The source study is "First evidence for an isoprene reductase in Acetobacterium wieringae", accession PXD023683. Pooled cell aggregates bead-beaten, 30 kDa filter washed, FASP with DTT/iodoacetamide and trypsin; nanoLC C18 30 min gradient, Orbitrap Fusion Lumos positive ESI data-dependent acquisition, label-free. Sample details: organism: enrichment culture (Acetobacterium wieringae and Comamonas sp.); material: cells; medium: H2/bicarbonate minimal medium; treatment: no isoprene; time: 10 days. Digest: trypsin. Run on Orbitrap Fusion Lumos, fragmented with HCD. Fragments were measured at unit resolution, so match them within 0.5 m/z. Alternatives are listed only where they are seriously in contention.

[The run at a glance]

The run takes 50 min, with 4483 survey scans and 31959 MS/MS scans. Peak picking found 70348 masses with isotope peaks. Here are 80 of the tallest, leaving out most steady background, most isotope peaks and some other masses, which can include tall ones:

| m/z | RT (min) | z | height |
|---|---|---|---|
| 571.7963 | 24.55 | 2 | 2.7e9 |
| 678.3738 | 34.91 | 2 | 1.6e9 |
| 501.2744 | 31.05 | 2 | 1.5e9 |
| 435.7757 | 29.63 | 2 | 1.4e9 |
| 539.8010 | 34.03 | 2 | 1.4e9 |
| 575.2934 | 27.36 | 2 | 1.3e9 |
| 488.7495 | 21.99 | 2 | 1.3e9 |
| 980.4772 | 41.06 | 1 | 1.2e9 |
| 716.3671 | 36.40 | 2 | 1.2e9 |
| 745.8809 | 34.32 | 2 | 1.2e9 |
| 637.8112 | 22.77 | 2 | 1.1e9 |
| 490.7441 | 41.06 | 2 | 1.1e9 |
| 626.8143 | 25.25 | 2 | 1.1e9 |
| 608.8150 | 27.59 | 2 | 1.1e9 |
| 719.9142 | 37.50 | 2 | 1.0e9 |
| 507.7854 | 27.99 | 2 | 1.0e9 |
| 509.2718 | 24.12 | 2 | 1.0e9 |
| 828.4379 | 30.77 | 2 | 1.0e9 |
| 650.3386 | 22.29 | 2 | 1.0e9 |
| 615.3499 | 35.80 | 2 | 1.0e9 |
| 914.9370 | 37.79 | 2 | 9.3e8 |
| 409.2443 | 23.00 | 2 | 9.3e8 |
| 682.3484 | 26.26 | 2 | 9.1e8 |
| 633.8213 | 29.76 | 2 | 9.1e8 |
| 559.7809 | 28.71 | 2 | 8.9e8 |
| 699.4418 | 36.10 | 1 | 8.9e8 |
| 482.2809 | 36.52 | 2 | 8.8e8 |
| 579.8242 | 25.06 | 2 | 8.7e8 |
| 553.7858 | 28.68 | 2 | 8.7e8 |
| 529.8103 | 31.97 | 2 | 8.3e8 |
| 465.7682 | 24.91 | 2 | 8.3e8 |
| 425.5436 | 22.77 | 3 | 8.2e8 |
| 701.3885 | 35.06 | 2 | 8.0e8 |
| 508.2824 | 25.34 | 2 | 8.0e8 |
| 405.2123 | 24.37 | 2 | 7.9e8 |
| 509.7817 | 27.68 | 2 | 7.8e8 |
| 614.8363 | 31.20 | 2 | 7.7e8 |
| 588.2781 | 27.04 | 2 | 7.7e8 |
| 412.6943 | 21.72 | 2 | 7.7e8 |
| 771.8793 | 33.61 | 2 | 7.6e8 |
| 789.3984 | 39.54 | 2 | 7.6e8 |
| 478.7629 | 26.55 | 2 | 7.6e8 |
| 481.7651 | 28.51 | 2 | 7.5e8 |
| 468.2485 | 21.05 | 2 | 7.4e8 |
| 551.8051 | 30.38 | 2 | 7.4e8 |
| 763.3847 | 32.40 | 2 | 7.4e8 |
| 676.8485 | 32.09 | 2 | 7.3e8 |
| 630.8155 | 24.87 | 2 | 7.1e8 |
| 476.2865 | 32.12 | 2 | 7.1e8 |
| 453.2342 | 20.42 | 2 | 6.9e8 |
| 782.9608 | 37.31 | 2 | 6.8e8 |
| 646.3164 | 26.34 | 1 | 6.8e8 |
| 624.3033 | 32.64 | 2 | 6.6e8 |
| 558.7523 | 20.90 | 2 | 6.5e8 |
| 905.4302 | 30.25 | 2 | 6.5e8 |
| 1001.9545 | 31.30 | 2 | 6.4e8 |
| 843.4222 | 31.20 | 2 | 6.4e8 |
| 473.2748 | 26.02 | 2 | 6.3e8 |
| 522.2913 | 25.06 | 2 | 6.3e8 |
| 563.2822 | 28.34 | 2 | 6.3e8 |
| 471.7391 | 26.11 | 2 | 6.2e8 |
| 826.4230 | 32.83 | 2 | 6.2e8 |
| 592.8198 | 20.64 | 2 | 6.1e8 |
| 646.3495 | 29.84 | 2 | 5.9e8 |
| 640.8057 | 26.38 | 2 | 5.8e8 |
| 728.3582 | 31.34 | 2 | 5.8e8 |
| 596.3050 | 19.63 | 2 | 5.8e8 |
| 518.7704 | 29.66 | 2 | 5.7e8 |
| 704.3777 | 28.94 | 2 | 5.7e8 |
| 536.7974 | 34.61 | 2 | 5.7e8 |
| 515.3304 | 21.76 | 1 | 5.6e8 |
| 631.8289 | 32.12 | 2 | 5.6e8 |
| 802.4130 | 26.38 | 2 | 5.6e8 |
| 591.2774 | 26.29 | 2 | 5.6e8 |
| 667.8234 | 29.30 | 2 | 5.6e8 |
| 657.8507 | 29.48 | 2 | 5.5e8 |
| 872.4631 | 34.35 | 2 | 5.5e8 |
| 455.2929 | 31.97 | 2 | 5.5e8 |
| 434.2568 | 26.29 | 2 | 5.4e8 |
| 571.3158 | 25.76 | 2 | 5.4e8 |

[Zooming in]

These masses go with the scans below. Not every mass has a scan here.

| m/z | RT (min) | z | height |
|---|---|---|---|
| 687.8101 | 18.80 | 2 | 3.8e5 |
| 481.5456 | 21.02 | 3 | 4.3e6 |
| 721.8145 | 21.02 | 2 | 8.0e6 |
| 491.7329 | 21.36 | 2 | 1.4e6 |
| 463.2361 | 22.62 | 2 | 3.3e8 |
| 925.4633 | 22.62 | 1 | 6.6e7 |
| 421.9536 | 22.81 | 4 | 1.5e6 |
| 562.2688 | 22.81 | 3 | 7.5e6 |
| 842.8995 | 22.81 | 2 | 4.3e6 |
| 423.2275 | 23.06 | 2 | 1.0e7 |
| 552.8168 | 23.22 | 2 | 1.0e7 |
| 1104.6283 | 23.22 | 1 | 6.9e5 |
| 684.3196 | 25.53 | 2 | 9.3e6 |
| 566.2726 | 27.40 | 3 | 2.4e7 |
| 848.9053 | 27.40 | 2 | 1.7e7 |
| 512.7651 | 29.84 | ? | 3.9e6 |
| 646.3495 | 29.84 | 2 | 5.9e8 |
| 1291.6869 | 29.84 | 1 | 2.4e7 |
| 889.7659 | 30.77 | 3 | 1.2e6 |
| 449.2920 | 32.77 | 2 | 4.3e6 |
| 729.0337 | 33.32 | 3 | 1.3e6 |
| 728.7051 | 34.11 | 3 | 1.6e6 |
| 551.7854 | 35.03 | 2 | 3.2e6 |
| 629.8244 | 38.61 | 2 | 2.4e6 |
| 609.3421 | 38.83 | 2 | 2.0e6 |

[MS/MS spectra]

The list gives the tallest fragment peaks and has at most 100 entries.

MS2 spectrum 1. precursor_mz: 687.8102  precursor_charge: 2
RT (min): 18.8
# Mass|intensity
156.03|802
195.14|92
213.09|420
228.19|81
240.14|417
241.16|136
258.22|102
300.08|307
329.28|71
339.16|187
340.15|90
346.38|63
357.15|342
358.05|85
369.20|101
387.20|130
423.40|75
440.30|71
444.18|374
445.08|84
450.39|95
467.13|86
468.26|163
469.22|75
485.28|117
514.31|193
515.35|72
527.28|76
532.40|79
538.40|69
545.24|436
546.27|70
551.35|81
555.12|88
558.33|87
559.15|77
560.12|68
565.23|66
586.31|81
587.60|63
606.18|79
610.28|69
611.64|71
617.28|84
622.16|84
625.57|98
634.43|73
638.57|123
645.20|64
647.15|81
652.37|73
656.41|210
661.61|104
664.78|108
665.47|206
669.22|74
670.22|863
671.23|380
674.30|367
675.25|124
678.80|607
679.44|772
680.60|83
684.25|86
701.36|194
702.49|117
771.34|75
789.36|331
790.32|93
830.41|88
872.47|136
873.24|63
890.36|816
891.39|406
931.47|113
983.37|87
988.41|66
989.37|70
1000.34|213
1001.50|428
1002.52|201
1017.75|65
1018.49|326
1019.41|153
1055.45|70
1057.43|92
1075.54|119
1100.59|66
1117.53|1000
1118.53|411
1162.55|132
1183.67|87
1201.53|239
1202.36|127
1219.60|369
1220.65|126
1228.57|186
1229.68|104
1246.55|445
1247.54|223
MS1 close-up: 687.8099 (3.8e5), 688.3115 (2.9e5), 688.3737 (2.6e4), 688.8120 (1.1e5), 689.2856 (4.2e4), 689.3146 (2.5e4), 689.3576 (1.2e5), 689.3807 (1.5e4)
Matched peaks:
156.03,y1 +H
213.09,y2 +G
300.08,y3 +S
387.20,y4 +S
444.18,y5 +G
545.24,y6 +T
674.30,y7 +E
789.36,y8 +D
890.36,y9 +T
1018.49,y10 +Q
1117.53,y11 +V
1246.55,y12 +E
258.22,b2 +KE
357.15,b3 +V
485.28,b4 +Q
586.31,b5 +T
701.36,b6 +D
830.41,b7 +E
931.47,b8 +T
988.41,b9 +G
1075.54,b10 +S
538.40,b10^2
1162.55,b11 +S
1219.60,b12 +G
610.28,b12^2
195.14,y2-H2O
369.20,y4-H2O
527.28,y6-H2O
771.34,y8-H2O
1100.59,y11-NH3
1228.57,y12-H2O
240.14,b2-H2O
339.16,b3-H2O
468.26,b4-NH3
684.25,b6-NH3
1057.43,b10-H2O
1201.53,b12-H2O
329.28,a3
558.33,a5
678.80,parent-H2O^2
358.05,b3 iso1
445.08,y5 iso1
546.27,y6 iso1
675.25,y7 iso1
790.32,y8 iso1
891.39,y9 iso1
1019.41,y10 iso1
1118.53,y11 iso1
1202.36,b12-H2O iso1
1220.65,b12 iso1
1229.68,y12-H2O iso1
1247.54,y12 iso1
Best match: KEVQTDETGSSGH
Confidence: 99%

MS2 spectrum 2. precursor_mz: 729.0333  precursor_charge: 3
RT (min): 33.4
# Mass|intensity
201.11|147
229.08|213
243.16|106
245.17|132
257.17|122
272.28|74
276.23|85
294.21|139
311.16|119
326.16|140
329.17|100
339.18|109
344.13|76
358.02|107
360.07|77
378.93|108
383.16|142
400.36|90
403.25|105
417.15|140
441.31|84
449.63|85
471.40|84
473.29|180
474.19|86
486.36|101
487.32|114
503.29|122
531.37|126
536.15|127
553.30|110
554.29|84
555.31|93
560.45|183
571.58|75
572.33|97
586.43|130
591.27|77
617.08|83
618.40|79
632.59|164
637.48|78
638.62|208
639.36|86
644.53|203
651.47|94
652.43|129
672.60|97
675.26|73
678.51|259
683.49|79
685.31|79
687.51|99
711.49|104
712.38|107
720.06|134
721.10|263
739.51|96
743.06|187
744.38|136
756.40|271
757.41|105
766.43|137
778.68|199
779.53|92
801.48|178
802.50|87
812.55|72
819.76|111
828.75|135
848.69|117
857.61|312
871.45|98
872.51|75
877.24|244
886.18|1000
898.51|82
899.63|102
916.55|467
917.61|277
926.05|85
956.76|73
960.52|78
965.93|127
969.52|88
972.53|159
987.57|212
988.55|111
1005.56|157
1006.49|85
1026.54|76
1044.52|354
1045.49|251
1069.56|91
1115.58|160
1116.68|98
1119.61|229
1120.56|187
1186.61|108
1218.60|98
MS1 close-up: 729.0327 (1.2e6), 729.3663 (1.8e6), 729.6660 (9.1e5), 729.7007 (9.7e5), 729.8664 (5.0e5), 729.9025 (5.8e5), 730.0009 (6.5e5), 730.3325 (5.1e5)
Matched peaks:
360.07,y3 +NAR
473.29,y4 +I
586.43,y5 +I
687.51,y6 +T
744.38,y7 +G
801.48,y8 +G
916.55,y9 +N(+0.98)
987.57,y10 +A
1044.52,y11 +G
1115.58,y12 +A
1186.61,y13 +A
243.16,b3 +GNA
572.33,b6 +ETV
571.58,b13^2
969.52,y10-H2O
1026.54,y11-H2O
555.31,b6-NH3
898.51,y9-H2O or y20-H2O^2
802.50,y8 iso1
917.61,y9 iso1
988.55,y10 iso1
1045.49,y11 iso1
1116.68,y12 iso1
Best match: GNAETVVGAAEAAGAN(+0.98)GGTIINAR
Confidence: 98%

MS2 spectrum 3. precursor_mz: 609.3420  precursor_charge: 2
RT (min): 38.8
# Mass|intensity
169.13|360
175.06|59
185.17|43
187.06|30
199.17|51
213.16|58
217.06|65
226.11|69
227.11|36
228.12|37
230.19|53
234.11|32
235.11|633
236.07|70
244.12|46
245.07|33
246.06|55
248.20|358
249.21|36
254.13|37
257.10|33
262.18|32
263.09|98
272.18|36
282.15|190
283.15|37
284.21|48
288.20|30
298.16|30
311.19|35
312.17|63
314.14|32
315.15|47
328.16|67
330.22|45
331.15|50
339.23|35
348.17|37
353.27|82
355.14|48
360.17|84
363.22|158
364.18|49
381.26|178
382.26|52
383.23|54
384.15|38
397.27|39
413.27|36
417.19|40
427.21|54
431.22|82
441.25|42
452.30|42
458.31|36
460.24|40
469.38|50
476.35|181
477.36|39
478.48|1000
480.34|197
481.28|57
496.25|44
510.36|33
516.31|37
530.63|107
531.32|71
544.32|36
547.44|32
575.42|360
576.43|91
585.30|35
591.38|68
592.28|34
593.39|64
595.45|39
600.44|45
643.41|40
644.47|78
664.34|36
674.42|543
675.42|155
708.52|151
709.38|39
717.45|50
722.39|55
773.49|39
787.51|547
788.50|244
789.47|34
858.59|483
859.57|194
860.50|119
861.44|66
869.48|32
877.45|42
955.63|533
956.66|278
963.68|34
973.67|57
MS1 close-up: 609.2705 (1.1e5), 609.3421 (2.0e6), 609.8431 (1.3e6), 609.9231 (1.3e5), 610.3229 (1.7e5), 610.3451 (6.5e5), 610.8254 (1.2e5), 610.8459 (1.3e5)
Matched peaks:
248.20,y2 +TK
363.22,y3 +D
476.35,y4 +I
575.42,y5 +V
674.42,y6 +V
787.51,y7 +I
858.59,y8 +A
955.63,y9 +P
478.48,y9^2
263.09,b2 +DF
360.17,b3 +P
431.22,b4 +A
544.32,b5 +I
643.41,b6 +V
230.19,y2-H2O
458.31,y4-H2O
413.27,b4-H2O
235.11,a2
364.18,y3 iso1
477.36,y4 iso1
576.43,y5 iso1
675.42,y6 iso1
788.50,y7 iso1
859.57,y8 iso1
956.66,y9 iso1
Best match: DFPAIVVIDTK
Confidence: 99%

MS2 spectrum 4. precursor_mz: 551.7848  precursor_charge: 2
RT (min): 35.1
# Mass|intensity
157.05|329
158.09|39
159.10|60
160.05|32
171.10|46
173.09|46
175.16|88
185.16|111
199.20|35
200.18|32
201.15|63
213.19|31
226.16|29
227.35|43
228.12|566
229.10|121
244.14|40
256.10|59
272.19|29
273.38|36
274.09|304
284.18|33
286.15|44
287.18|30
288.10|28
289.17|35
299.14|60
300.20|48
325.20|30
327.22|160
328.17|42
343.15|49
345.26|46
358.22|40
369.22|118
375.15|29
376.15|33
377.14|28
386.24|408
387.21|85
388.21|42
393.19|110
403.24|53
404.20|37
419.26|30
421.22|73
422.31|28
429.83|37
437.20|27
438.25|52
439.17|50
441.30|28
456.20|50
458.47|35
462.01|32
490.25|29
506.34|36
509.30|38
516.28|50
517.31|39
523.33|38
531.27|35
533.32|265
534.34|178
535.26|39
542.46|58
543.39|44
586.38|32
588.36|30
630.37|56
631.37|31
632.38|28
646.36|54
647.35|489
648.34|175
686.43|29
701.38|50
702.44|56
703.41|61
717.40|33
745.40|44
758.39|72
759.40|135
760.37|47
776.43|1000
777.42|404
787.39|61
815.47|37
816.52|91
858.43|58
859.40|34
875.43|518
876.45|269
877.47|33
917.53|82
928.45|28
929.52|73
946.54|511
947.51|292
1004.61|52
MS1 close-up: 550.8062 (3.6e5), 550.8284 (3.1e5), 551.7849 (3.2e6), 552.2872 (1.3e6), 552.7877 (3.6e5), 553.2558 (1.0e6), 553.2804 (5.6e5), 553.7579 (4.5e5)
Matched peaks:
175.16,y1 +R
289.17,y2 +N
386.24,y3 +P
533.32,y4 +F
647.35,y5 +N
776.43,y6 +E
875.43,y7 +V
946.54,y8 +A
157.05,b1 +(+43.01)-L
228.12,b2 +A
327.22,b3 +V
456.20,b4 +E
717.40,b6 +NF
272.19,y2-NH3
369.22,y3-NH3
516.28,y4-NH3
630.37,y5-NH3
758.39,y6-H2O
759.40,y6-NH3
858.43,y7-NH3
929.52,y8-NH3
299.14,a3
387.21,y3 iso1
648.34,y5 iso1
760.37,y6-NH3 iso1
777.42,y6 iso1
859.40,y7-NH3 iso1
876.45,y7 iso1
947.51,y8 iso1
Best match: (+43.01)-LAVENFPNR
Confidence: 80%
Runners-up: (+43.01)-IAVENFPNR [5%]; something else [15%]

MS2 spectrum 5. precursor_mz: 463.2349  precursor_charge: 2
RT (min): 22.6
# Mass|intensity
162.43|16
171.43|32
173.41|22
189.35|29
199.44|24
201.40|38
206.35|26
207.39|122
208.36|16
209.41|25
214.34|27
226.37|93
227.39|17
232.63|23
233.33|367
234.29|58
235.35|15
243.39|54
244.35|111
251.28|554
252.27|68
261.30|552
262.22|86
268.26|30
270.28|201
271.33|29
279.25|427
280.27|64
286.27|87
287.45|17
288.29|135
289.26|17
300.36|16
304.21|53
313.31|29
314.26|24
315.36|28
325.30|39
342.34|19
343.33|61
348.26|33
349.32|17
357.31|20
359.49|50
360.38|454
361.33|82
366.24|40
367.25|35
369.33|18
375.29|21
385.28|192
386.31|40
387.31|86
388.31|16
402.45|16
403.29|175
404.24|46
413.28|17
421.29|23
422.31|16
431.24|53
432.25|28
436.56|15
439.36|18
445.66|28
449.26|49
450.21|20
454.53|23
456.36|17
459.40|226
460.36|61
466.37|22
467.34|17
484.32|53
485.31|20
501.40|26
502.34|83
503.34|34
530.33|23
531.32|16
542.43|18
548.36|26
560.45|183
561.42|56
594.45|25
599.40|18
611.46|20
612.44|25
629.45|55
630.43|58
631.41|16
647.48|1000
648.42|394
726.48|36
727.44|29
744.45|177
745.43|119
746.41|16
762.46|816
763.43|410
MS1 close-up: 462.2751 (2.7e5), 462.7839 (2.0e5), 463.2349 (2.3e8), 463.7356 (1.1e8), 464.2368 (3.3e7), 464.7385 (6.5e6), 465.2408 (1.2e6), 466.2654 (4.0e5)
Matched peaks:
261.30,y2 +NK
360.38,y3 +V
459.40,y4 +V
560.45,y5 +T
647.48,y6 +S
762.46,y7 +D
279.25,b2 +YD
366.24,b3 +S
343.33,y3-NH3
629.45,y6-H2O
630.43,y6-NH3
744.45,y7-H2O
348.26,b3-H2O
449.26,b4-H2O
548.36,b5-H2O
251.28,a2
361.33,y3 iso1
450.21,b4-H2O iso1
460.36,y4 iso1
561.42,y5 iso1
631.41,y6-NH3 iso1
648.42,y6 iso1
763.43,y7 iso1
Best match: YDSTVVNK
Confidence: 99%

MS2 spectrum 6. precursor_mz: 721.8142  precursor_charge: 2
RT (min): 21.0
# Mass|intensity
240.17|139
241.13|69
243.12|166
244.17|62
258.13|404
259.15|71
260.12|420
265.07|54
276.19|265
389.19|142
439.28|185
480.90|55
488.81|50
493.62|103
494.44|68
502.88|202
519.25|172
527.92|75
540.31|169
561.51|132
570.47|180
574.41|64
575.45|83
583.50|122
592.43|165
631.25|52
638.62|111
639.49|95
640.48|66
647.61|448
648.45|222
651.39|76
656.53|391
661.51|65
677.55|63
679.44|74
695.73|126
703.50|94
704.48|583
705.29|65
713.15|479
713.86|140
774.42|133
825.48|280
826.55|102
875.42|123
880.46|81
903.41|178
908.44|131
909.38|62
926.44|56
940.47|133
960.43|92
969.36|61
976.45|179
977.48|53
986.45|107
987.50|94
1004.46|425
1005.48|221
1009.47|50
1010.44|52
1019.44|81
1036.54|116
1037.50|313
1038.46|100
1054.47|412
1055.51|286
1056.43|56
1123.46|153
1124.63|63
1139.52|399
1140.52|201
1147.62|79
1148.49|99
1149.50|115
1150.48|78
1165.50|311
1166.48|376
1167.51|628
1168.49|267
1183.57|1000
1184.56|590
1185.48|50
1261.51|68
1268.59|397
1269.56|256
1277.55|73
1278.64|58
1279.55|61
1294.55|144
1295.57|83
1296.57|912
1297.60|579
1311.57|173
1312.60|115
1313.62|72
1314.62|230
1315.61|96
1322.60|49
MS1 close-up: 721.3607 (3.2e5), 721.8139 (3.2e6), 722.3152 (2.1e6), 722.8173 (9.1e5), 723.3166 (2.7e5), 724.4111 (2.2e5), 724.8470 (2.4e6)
Matched peaks:
276.19,y2 +EK
439.28,y3 +Y
540.31,y4 +T
825.48,y6 +RE
940.47,y7 +D
1054.47,y8 +N
527.92,y8^2
1183.57,y9 +E
592.43,y9^2
1311.57,y10 +Q
656.53,y10^2
260.12,b2 +MQ
389.19,b3 +E
774.42,b6 +NDR
903.41,b7 +E
1004.46,b8 +T
502.88,b8^2
1167.51,b9 +Y
1296.57,b10 +E
651.39,y5-H2O
1036.54,y8-H2O
1037.50,y8-NH3
1294.55,y10-NH3
243.12,b2-NH3
986.45,b8-H2O
1149.50,b9-H2O
1279.55,b10-NH3
875.42,a7
976.45,a8
713.15,parent-H2O^2
826.55,y6 iso1
1005.48,b8 iso1
1038.46,y8-NH3 iso1
1055.51,y8 iso1
1168.49,b9 iso1
1184.56,y9 iso1
1295.57,y10-NH3 iso1
1297.60,b10 iso1
1312.60,y10 iso1
Best match: MQENDRETYEK
Confidence: 99%

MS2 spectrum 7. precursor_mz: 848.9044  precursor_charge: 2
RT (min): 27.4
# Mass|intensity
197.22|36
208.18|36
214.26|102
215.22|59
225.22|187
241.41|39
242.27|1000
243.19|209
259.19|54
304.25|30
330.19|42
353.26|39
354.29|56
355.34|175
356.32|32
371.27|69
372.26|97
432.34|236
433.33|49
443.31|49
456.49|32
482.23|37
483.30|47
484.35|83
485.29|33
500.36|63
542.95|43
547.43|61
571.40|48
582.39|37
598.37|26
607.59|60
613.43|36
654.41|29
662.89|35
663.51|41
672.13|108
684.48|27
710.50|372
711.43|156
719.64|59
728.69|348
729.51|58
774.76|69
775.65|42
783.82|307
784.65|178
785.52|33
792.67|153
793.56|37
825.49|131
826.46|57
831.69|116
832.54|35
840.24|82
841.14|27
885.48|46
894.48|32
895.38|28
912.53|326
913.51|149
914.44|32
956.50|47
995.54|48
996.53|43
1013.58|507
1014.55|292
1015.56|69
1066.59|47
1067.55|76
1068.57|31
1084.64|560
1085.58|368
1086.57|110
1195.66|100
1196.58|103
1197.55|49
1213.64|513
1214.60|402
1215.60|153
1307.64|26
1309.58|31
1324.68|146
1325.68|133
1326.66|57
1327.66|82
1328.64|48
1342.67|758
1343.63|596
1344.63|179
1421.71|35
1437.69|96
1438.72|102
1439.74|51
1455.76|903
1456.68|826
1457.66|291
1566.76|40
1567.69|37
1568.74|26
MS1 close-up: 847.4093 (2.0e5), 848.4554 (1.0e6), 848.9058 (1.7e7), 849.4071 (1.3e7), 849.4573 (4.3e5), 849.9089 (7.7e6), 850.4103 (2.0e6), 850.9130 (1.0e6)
Matched peaks:
432.34,y3 +REK
547.43,y4 +D
710.50,y5 +Y
825.49,y6 +D
912.53,y7 +S
1013.58,y8 +T
1084.64,y9 +A
542.95,y9^2
1213.64,y10 +E
1342.67,y11 +E
672.13,y11^2
1455.76,y12 +I
728.69,y12^2
792.67,y13^2 +Q
242.27,b2 +IQ
355.34,b3 +I
484.35,b4 +E
613.43,b5 +E
684.48,b6 +A
785.52,b7 +T
1421.71,b12
259.19,y2-NH3
894.48,y7-H2O
995.54,y8-H2O
1066.59,y9-H2O
1067.55,y9-NH3
1195.66,y10-H2O
1196.58,y10-NH3
1324.68,y11-H2O
1437.69,y12-H2O
1438.72,y12-NH3
1566.76,y13-NH3
225.22,b2-NH3
214.26,a2
840.24,parent-H2O^2
356.32,b3 iso1
433.33,y3 iso1
485.29,b4 iso1
711.43,y5 iso1
826.46,y6 iso1
913.51,y7 iso1
1014.55,y8 iso1
1068.57,y9-NH3 iso1
1085.58,y9 iso1
1197.55,y10-NH3 iso1
1214.60,y10 iso1
1343.63,y11 iso1
1439.74,y12-NH3 iso1
1456.68,y12 iso1
1567.69,y13-NH3 iso1
Best match: IQIEEATSDYDREK
Confidence: 99%

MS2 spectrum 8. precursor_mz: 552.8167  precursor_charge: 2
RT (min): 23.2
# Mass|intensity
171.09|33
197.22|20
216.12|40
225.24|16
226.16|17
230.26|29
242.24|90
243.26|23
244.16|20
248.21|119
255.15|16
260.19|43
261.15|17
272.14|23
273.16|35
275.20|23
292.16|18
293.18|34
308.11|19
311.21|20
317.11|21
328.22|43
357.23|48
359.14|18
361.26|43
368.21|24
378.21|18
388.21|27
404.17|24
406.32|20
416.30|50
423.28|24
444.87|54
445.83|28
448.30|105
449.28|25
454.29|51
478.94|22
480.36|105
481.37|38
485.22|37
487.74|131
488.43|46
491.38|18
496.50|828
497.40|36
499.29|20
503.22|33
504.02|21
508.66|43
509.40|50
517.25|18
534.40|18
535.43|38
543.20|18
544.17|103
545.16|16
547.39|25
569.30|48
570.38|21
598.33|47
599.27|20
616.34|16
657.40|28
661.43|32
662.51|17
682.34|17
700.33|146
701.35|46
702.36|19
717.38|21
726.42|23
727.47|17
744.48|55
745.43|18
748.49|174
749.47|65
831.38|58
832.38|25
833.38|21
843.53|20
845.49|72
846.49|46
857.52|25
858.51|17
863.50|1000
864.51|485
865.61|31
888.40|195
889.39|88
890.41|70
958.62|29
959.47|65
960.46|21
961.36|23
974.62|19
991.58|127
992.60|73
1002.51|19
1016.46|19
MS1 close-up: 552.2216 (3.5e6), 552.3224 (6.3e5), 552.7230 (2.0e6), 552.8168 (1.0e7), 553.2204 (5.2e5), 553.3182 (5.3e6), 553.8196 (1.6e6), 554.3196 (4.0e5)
Matched peaks:
248.21,y2 +TK
361.26,y3 +I
448.30,y4 +S
547.39,y5 +V
661.43,y6 +N
748.49,y7 +S
863.50,y8 +D
991.58,y9 +K
496.50,y9^2
242.24,b2 +IK
357.23,b3 +D
657.40,b6 +SNV
744.48,b7 +S
857.52,b8 +I
958.62,b9 +T
230.26,y2-H2O
845.49,y8-H2O
726.42,b7-H2O
416.30,a4
544.17,parent-H2O^2
449.28,y4 iso1
662.51,y6 iso1
745.43,b7 iso1
749.47,y7 iso1
858.51,b8 iso1
864.51,y8 iso1
992.60,y9 iso1
Best match: IKDSNVSITK
Confidence: 99%

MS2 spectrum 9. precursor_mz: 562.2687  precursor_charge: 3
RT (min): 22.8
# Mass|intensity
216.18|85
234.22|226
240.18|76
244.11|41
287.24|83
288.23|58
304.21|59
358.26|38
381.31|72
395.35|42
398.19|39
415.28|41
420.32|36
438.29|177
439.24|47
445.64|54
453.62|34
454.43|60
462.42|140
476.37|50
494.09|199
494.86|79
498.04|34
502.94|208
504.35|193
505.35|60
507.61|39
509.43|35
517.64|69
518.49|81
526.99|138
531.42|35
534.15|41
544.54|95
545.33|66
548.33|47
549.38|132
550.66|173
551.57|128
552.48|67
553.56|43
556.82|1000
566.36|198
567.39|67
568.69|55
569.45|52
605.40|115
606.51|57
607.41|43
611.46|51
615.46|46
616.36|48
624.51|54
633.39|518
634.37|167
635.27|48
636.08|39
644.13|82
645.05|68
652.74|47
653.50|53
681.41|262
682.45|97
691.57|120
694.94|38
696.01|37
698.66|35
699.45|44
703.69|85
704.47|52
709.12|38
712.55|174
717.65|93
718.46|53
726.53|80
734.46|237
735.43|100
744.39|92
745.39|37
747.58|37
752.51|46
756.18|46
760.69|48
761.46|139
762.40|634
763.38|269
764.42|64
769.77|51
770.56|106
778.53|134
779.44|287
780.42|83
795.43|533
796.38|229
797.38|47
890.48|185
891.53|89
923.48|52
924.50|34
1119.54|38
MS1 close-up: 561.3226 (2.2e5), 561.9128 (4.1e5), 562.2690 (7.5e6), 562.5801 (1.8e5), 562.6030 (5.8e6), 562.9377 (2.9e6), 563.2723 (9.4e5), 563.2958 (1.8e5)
Matched peaks:
234.22,y2 +SK
381.31,y3 +F
438.29,y4 +G
566.36,y5 +Q
681.41,y6 +D
795.43,y7 +N
923.48,y8 +K
462.42,y8^2
526.99,y9^2 +E
691.57,y12^2 +AEE
304.21,b2 +FR
504.35,b4 +AE
633.39,b5 +E
762.40,b6 +E
890.48,b7 +K
502.94,b8^2 +N
1119.54,b9 +D
726.53,b12^2 +QGF
216.18,y2-H2O
420.32,y4-H2O
548.33,y5-H2O
287.24,b2-NH3
358.26,b3-NH3
616.36,b5-NH3
744.39,b6-H2O
605.40,a5
734.46,a6
439.24,y4 iso1
505.35,b4 iso1
567.39,y5 iso1
634.37,b5 iso1
682.45,y6 iso1
763.38,b6 iso1
796.38,y7 iso1
891.53,b7 iso1
924.50,y8 iso1
Best match: FRAEEEKNDQGFSK
Confidence: 99%

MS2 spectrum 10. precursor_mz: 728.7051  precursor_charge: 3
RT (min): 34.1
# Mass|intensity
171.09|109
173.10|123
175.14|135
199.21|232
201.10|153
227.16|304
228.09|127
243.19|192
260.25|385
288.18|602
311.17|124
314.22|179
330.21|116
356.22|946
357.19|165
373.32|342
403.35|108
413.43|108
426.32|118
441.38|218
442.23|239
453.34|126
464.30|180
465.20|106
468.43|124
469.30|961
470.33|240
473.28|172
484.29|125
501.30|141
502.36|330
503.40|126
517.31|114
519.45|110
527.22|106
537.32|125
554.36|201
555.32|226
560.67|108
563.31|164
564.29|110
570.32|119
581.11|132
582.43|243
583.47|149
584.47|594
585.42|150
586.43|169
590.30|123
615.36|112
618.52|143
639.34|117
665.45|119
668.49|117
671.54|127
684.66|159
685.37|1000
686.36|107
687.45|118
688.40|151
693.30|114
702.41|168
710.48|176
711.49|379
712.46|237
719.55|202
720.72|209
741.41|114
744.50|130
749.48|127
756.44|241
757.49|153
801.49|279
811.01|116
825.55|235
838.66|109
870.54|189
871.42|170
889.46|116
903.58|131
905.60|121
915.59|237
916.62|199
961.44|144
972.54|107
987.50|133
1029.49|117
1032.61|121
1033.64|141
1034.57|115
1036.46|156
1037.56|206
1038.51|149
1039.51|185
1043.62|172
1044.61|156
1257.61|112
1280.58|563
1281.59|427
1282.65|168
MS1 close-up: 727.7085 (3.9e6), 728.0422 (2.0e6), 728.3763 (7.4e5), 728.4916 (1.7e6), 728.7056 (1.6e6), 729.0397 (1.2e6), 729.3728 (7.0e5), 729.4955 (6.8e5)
Against scan 2, the neutral mass is about 0.98 Da lighter. Recurring here: that scan's b3, y5, y6, y7 and y8.
Matched peaks:
175.14,y1 +R
586.43,y5
687.45,y6 +T
744.50,y7 +G
801.49,y8 +G
915.59,y9 +N
1043.62,y11 +GA
693.30,y15^2
243.19,b3 +GNA
870.54,b10
749.48,b18^2
584.47,y13-H2O^2
473.28,y4 or b5
Best match: GNAETVVGAAEAAGANGGTIINAR
Confidence: 99%

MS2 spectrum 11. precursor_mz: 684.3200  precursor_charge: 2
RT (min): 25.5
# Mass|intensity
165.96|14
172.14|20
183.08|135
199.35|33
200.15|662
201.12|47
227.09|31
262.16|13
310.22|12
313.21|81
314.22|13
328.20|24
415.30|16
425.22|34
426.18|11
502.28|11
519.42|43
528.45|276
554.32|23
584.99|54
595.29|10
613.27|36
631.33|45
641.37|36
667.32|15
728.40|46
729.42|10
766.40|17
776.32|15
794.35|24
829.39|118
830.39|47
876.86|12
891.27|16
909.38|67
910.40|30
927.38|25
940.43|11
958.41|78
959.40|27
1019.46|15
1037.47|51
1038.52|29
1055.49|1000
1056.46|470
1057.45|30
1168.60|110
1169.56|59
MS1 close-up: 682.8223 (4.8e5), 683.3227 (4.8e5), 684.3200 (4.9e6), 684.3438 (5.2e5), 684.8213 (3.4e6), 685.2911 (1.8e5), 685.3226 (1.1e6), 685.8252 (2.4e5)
Matched peaks:
262.16,y2 +DK
425.22,y3 +Y
554.32,y4 +E
641.37,y5 +S
728.40,y6 +S
829.39,y7 +T
958.41,y8 +E
1055.49,y9 +P
528.45,y9^2
1168.60,y10 +I
584.99,y10^2
200.15,b2 +AQ
313.21,b3 +I
940.43,y8-H2O
1037.47,y9-H2O
519.42,y9-H2O^2
183.08,b2-NH3
172.14,a2
426.18,y3 iso1
729.42,y6 iso1
830.39,y7 iso1
959.40,y8 iso1
1056.46,y9 iso1
1169.56,y10 iso1
Best match: AQIPETSSEYDK
Confidence: 99%

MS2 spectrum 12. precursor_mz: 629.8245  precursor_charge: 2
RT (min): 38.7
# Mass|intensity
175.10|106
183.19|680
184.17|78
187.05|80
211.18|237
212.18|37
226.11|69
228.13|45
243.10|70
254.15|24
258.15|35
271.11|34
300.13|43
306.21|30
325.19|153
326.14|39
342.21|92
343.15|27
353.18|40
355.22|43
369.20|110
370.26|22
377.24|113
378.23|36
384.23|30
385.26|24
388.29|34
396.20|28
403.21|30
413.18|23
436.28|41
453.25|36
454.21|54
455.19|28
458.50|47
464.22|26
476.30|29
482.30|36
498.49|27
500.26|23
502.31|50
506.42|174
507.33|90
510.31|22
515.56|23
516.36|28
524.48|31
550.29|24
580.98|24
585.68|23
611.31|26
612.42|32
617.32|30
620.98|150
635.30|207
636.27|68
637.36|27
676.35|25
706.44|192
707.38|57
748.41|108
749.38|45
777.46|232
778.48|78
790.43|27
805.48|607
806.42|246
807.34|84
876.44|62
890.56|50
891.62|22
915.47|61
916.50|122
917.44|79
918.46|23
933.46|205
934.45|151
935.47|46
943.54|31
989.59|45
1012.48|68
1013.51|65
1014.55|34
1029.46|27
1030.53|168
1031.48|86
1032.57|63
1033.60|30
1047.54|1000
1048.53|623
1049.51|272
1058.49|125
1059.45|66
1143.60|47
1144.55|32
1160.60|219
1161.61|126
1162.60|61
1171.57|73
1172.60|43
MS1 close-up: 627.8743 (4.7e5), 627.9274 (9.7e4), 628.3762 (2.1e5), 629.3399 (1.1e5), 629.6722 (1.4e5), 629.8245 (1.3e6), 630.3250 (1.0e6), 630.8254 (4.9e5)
Matched peaks:
175.10,y1 +R
403.21,y3 +VE
502.31,y4 +V
706.44,y6 +GF
777.46,y7 +A
890.56,y8 +I
183.19,b2 +(-17.03)-QA
369.20,b4 +GE
482.30,b5 +I
464.22,b5-H2O
454.21,a5
620.98,parent-H2O^2
370.26,b4 iso1
707.38,y6 iso1
778.48,y7 iso1
891.62,y8 iso1
Best match: (-17.03)-QAGEIAGFVVER
Confidence: 98%

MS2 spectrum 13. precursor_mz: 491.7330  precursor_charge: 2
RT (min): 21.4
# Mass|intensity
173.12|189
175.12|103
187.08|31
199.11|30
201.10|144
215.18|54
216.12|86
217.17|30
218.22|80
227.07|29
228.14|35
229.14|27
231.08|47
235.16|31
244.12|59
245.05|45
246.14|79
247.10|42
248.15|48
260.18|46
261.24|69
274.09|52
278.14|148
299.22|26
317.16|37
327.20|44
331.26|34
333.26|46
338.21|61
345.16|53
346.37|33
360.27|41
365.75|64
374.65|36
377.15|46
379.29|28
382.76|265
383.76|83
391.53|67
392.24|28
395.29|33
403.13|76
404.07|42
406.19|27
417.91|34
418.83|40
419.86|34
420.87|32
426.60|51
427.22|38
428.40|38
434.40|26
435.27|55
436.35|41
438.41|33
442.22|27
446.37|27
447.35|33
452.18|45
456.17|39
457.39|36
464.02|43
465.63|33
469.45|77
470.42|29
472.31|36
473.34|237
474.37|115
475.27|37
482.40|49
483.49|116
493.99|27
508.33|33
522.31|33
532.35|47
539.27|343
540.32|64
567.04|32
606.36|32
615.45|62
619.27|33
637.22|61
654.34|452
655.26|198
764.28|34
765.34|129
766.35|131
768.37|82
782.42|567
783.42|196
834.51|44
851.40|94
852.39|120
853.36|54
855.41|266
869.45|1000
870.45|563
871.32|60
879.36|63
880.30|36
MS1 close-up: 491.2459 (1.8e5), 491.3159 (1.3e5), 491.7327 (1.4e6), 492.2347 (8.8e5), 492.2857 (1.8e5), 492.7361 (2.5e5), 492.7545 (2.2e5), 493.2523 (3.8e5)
Matched peaks:
175.12,y1 +R
338.21,y2 +Y
452.18,y3 +N
539.27,y4 +S
654.34,y5 +D
782.42,y6 +Q
869.45,y7 +S
201.10,b2 +IS
522.31,y4-NH3
765.34,y6-NH3
382.76,y6-H2O^2
851.40,y7-H2O
852.39,y7-NH3
427.22,b4-NH3
173.12,a2
540.32,y4 iso1
655.26,y5 iso1
783.42,y6 iso1
853.36,y7-NH3 iso1
870.45,y7 iso1
Best match: ISQDSNYR
Confidence: 98%

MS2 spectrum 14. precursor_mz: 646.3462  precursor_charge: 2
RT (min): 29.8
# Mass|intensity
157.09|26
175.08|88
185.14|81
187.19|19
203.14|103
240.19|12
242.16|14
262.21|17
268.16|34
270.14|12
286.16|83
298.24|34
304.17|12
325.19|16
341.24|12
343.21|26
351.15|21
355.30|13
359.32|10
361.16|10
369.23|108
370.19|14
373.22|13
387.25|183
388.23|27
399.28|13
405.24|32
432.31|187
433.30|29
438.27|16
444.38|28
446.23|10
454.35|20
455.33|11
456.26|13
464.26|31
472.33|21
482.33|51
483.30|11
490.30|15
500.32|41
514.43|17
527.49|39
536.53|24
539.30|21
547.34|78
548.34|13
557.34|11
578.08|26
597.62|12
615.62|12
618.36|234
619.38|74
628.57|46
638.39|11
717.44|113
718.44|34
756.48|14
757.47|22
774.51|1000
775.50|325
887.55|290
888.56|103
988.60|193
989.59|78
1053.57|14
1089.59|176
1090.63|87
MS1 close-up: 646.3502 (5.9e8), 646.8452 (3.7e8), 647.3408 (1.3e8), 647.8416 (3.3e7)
Matched peaks:
262.21,y2 +SR
432.31,y4 +GL
547.34,y5 +D
618.36,y6 +A
717.44,y7 +V
774.51,y8 +G
887.55,y9 +I
444.38,y9^2
988.60,y10 +T
1089.59,y11 +T
203.14,b2 +TT
405.24,b4 +TT
157.09,y1-H2O
757.47,y8-NH3
185.14,b2-H2O
286.16,b3-H2O
387.25,b4-H2O
500.32,b5-H2O
175.08,y1 or a2
388.23,b4-H2O iso1
433.30,y4 iso1
548.34,y5 iso1
619.38,y6 iso1
718.44,y7 iso1
775.50,y8 iso1
888.56,y9 iso1
989.59,y10 iso1
1090.63,y11 iso1
Best match: TTTTIGVADGLSR
Confidence: 99%

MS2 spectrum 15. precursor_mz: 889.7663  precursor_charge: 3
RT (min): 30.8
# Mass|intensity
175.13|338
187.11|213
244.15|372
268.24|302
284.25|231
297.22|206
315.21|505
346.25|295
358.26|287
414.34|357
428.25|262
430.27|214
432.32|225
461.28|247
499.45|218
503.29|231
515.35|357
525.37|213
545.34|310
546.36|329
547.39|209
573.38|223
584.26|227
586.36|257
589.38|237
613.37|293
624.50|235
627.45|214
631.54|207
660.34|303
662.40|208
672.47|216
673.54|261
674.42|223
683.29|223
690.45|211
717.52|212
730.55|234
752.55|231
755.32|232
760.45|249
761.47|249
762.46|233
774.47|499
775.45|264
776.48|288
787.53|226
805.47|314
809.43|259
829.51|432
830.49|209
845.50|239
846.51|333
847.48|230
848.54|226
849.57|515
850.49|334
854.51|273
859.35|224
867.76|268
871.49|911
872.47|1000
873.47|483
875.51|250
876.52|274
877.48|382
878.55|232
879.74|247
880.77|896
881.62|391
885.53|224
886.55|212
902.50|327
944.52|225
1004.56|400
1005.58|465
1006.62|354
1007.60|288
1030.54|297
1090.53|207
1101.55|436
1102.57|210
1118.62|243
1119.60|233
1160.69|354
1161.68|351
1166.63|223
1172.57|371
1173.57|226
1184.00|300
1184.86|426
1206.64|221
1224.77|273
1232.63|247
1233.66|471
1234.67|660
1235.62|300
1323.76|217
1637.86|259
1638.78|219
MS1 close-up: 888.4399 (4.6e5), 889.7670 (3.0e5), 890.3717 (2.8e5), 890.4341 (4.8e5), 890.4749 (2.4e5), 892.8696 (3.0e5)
Matched peaks:
175.13,y1 +R
346.25,y3 +GN
461.28,y4 +N(+0.98)
589.38,y5 +Q
660.34,y6 +A
774.47,y7 +N
902.50,y8 +Q
1030.54,y9 +Q
1101.55,y10 +A
1172.57,y11 +A
871.49,y16^2
244.15,b2 +EN
315.21,b3 +A
428.25,b4 +I
613.37,b6 +NA
1637.86,b16
1004.56,b19^2 +QQN
297.22,b3-H2O
775.45,y7 iso1
1102.57,y10 iso1
1173.57,y11 iso1
1638.78,b16 iso1
Best match: ENAINANQANQLTLAAQQNAQN(+0.98)GNR
Confidence: 95%

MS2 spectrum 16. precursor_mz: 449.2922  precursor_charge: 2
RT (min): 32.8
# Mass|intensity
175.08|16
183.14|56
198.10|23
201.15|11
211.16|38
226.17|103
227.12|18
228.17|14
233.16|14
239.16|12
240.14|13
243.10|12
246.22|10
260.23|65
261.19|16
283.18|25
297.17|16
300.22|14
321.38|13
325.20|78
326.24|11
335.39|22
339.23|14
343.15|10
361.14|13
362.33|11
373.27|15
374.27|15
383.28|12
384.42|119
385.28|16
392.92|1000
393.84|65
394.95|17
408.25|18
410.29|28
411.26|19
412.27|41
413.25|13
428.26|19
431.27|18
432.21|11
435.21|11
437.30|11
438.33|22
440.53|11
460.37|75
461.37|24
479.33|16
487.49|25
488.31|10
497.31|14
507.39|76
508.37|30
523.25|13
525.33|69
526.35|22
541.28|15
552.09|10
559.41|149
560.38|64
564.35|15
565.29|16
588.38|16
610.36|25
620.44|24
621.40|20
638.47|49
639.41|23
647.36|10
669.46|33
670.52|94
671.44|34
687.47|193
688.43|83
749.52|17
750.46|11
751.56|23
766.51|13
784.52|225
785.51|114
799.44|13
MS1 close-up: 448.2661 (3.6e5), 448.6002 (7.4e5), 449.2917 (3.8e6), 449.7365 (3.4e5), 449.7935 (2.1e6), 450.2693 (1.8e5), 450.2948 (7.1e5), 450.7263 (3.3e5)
Matched peaks:
260.23,y2 +IK
460.37,y4 +SI
559.41,y5 +V
687.47,y6 +Q
784.52,y7 +P
392.92,y7^2
211.16,b2 +LP
438.33,b4 +QV
525.33,b5 +S
638.47,b6 +I
751.56,b7 +I
669.46,y6-H2O
670.52,y6-NH3
507.39,b5-H2O
620.44,b6-H2O
183.14,a2
410.29,a4
461.37,y4 iso1
526.35,b5 iso1
560.38,y5 iso1
639.41,b6 iso1
671.44,y6-NH3 iso1
688.43,y6 iso1
785.51,y7 iso1
Best match: LPQVSIIK
Confidence: 99%

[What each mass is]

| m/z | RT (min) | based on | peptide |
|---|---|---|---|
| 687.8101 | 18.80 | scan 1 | KEVQTDETGSSGH |
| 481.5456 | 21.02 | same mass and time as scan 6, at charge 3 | MQENDRETYEK |
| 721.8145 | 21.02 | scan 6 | MQENDRETYEK |
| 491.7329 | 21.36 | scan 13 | ISQDSNYR |
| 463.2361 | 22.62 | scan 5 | YDSTVVNK |
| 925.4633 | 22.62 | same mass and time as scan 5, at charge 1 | YDSTVVNK |
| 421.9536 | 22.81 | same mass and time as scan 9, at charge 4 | FRAEEEKNDQGFSK |
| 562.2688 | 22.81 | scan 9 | FRAEEEKNDQGFSK |
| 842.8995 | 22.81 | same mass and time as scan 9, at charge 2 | FRAEEEKNDQGFSK |
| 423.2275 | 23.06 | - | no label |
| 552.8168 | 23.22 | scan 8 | IKDSNVSITK |
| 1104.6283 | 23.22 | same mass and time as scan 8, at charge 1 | IKDSNVSITK |
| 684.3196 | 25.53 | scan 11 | AQIPETSSEYDK |
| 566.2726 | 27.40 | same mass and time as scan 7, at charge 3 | IQIEEATSDYDREK |
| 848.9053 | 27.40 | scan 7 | IQIEEATSDYDREK |
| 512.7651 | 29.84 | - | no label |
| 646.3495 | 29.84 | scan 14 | TTTTIGVADGLSR |
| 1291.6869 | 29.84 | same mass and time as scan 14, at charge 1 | TTTTIGVADGLSR |
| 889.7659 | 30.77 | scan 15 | ENAINANQANQLTLAAQQNAQN(+0.98)GNR |
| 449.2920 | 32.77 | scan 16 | LPQVSIIK |
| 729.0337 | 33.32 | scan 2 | GNAETVVGAAEAAGAN(+0.98)GGTIINAR |
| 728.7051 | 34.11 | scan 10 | GNAETVVGAAEAAGANGGTIINAR |
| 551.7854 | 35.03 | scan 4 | (+43.01)-LAVENFPNR (I or L uncertain) |
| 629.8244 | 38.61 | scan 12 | (-17.03)-QAGEIAGFVVER |
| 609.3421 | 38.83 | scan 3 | DFPAIVVIDTK |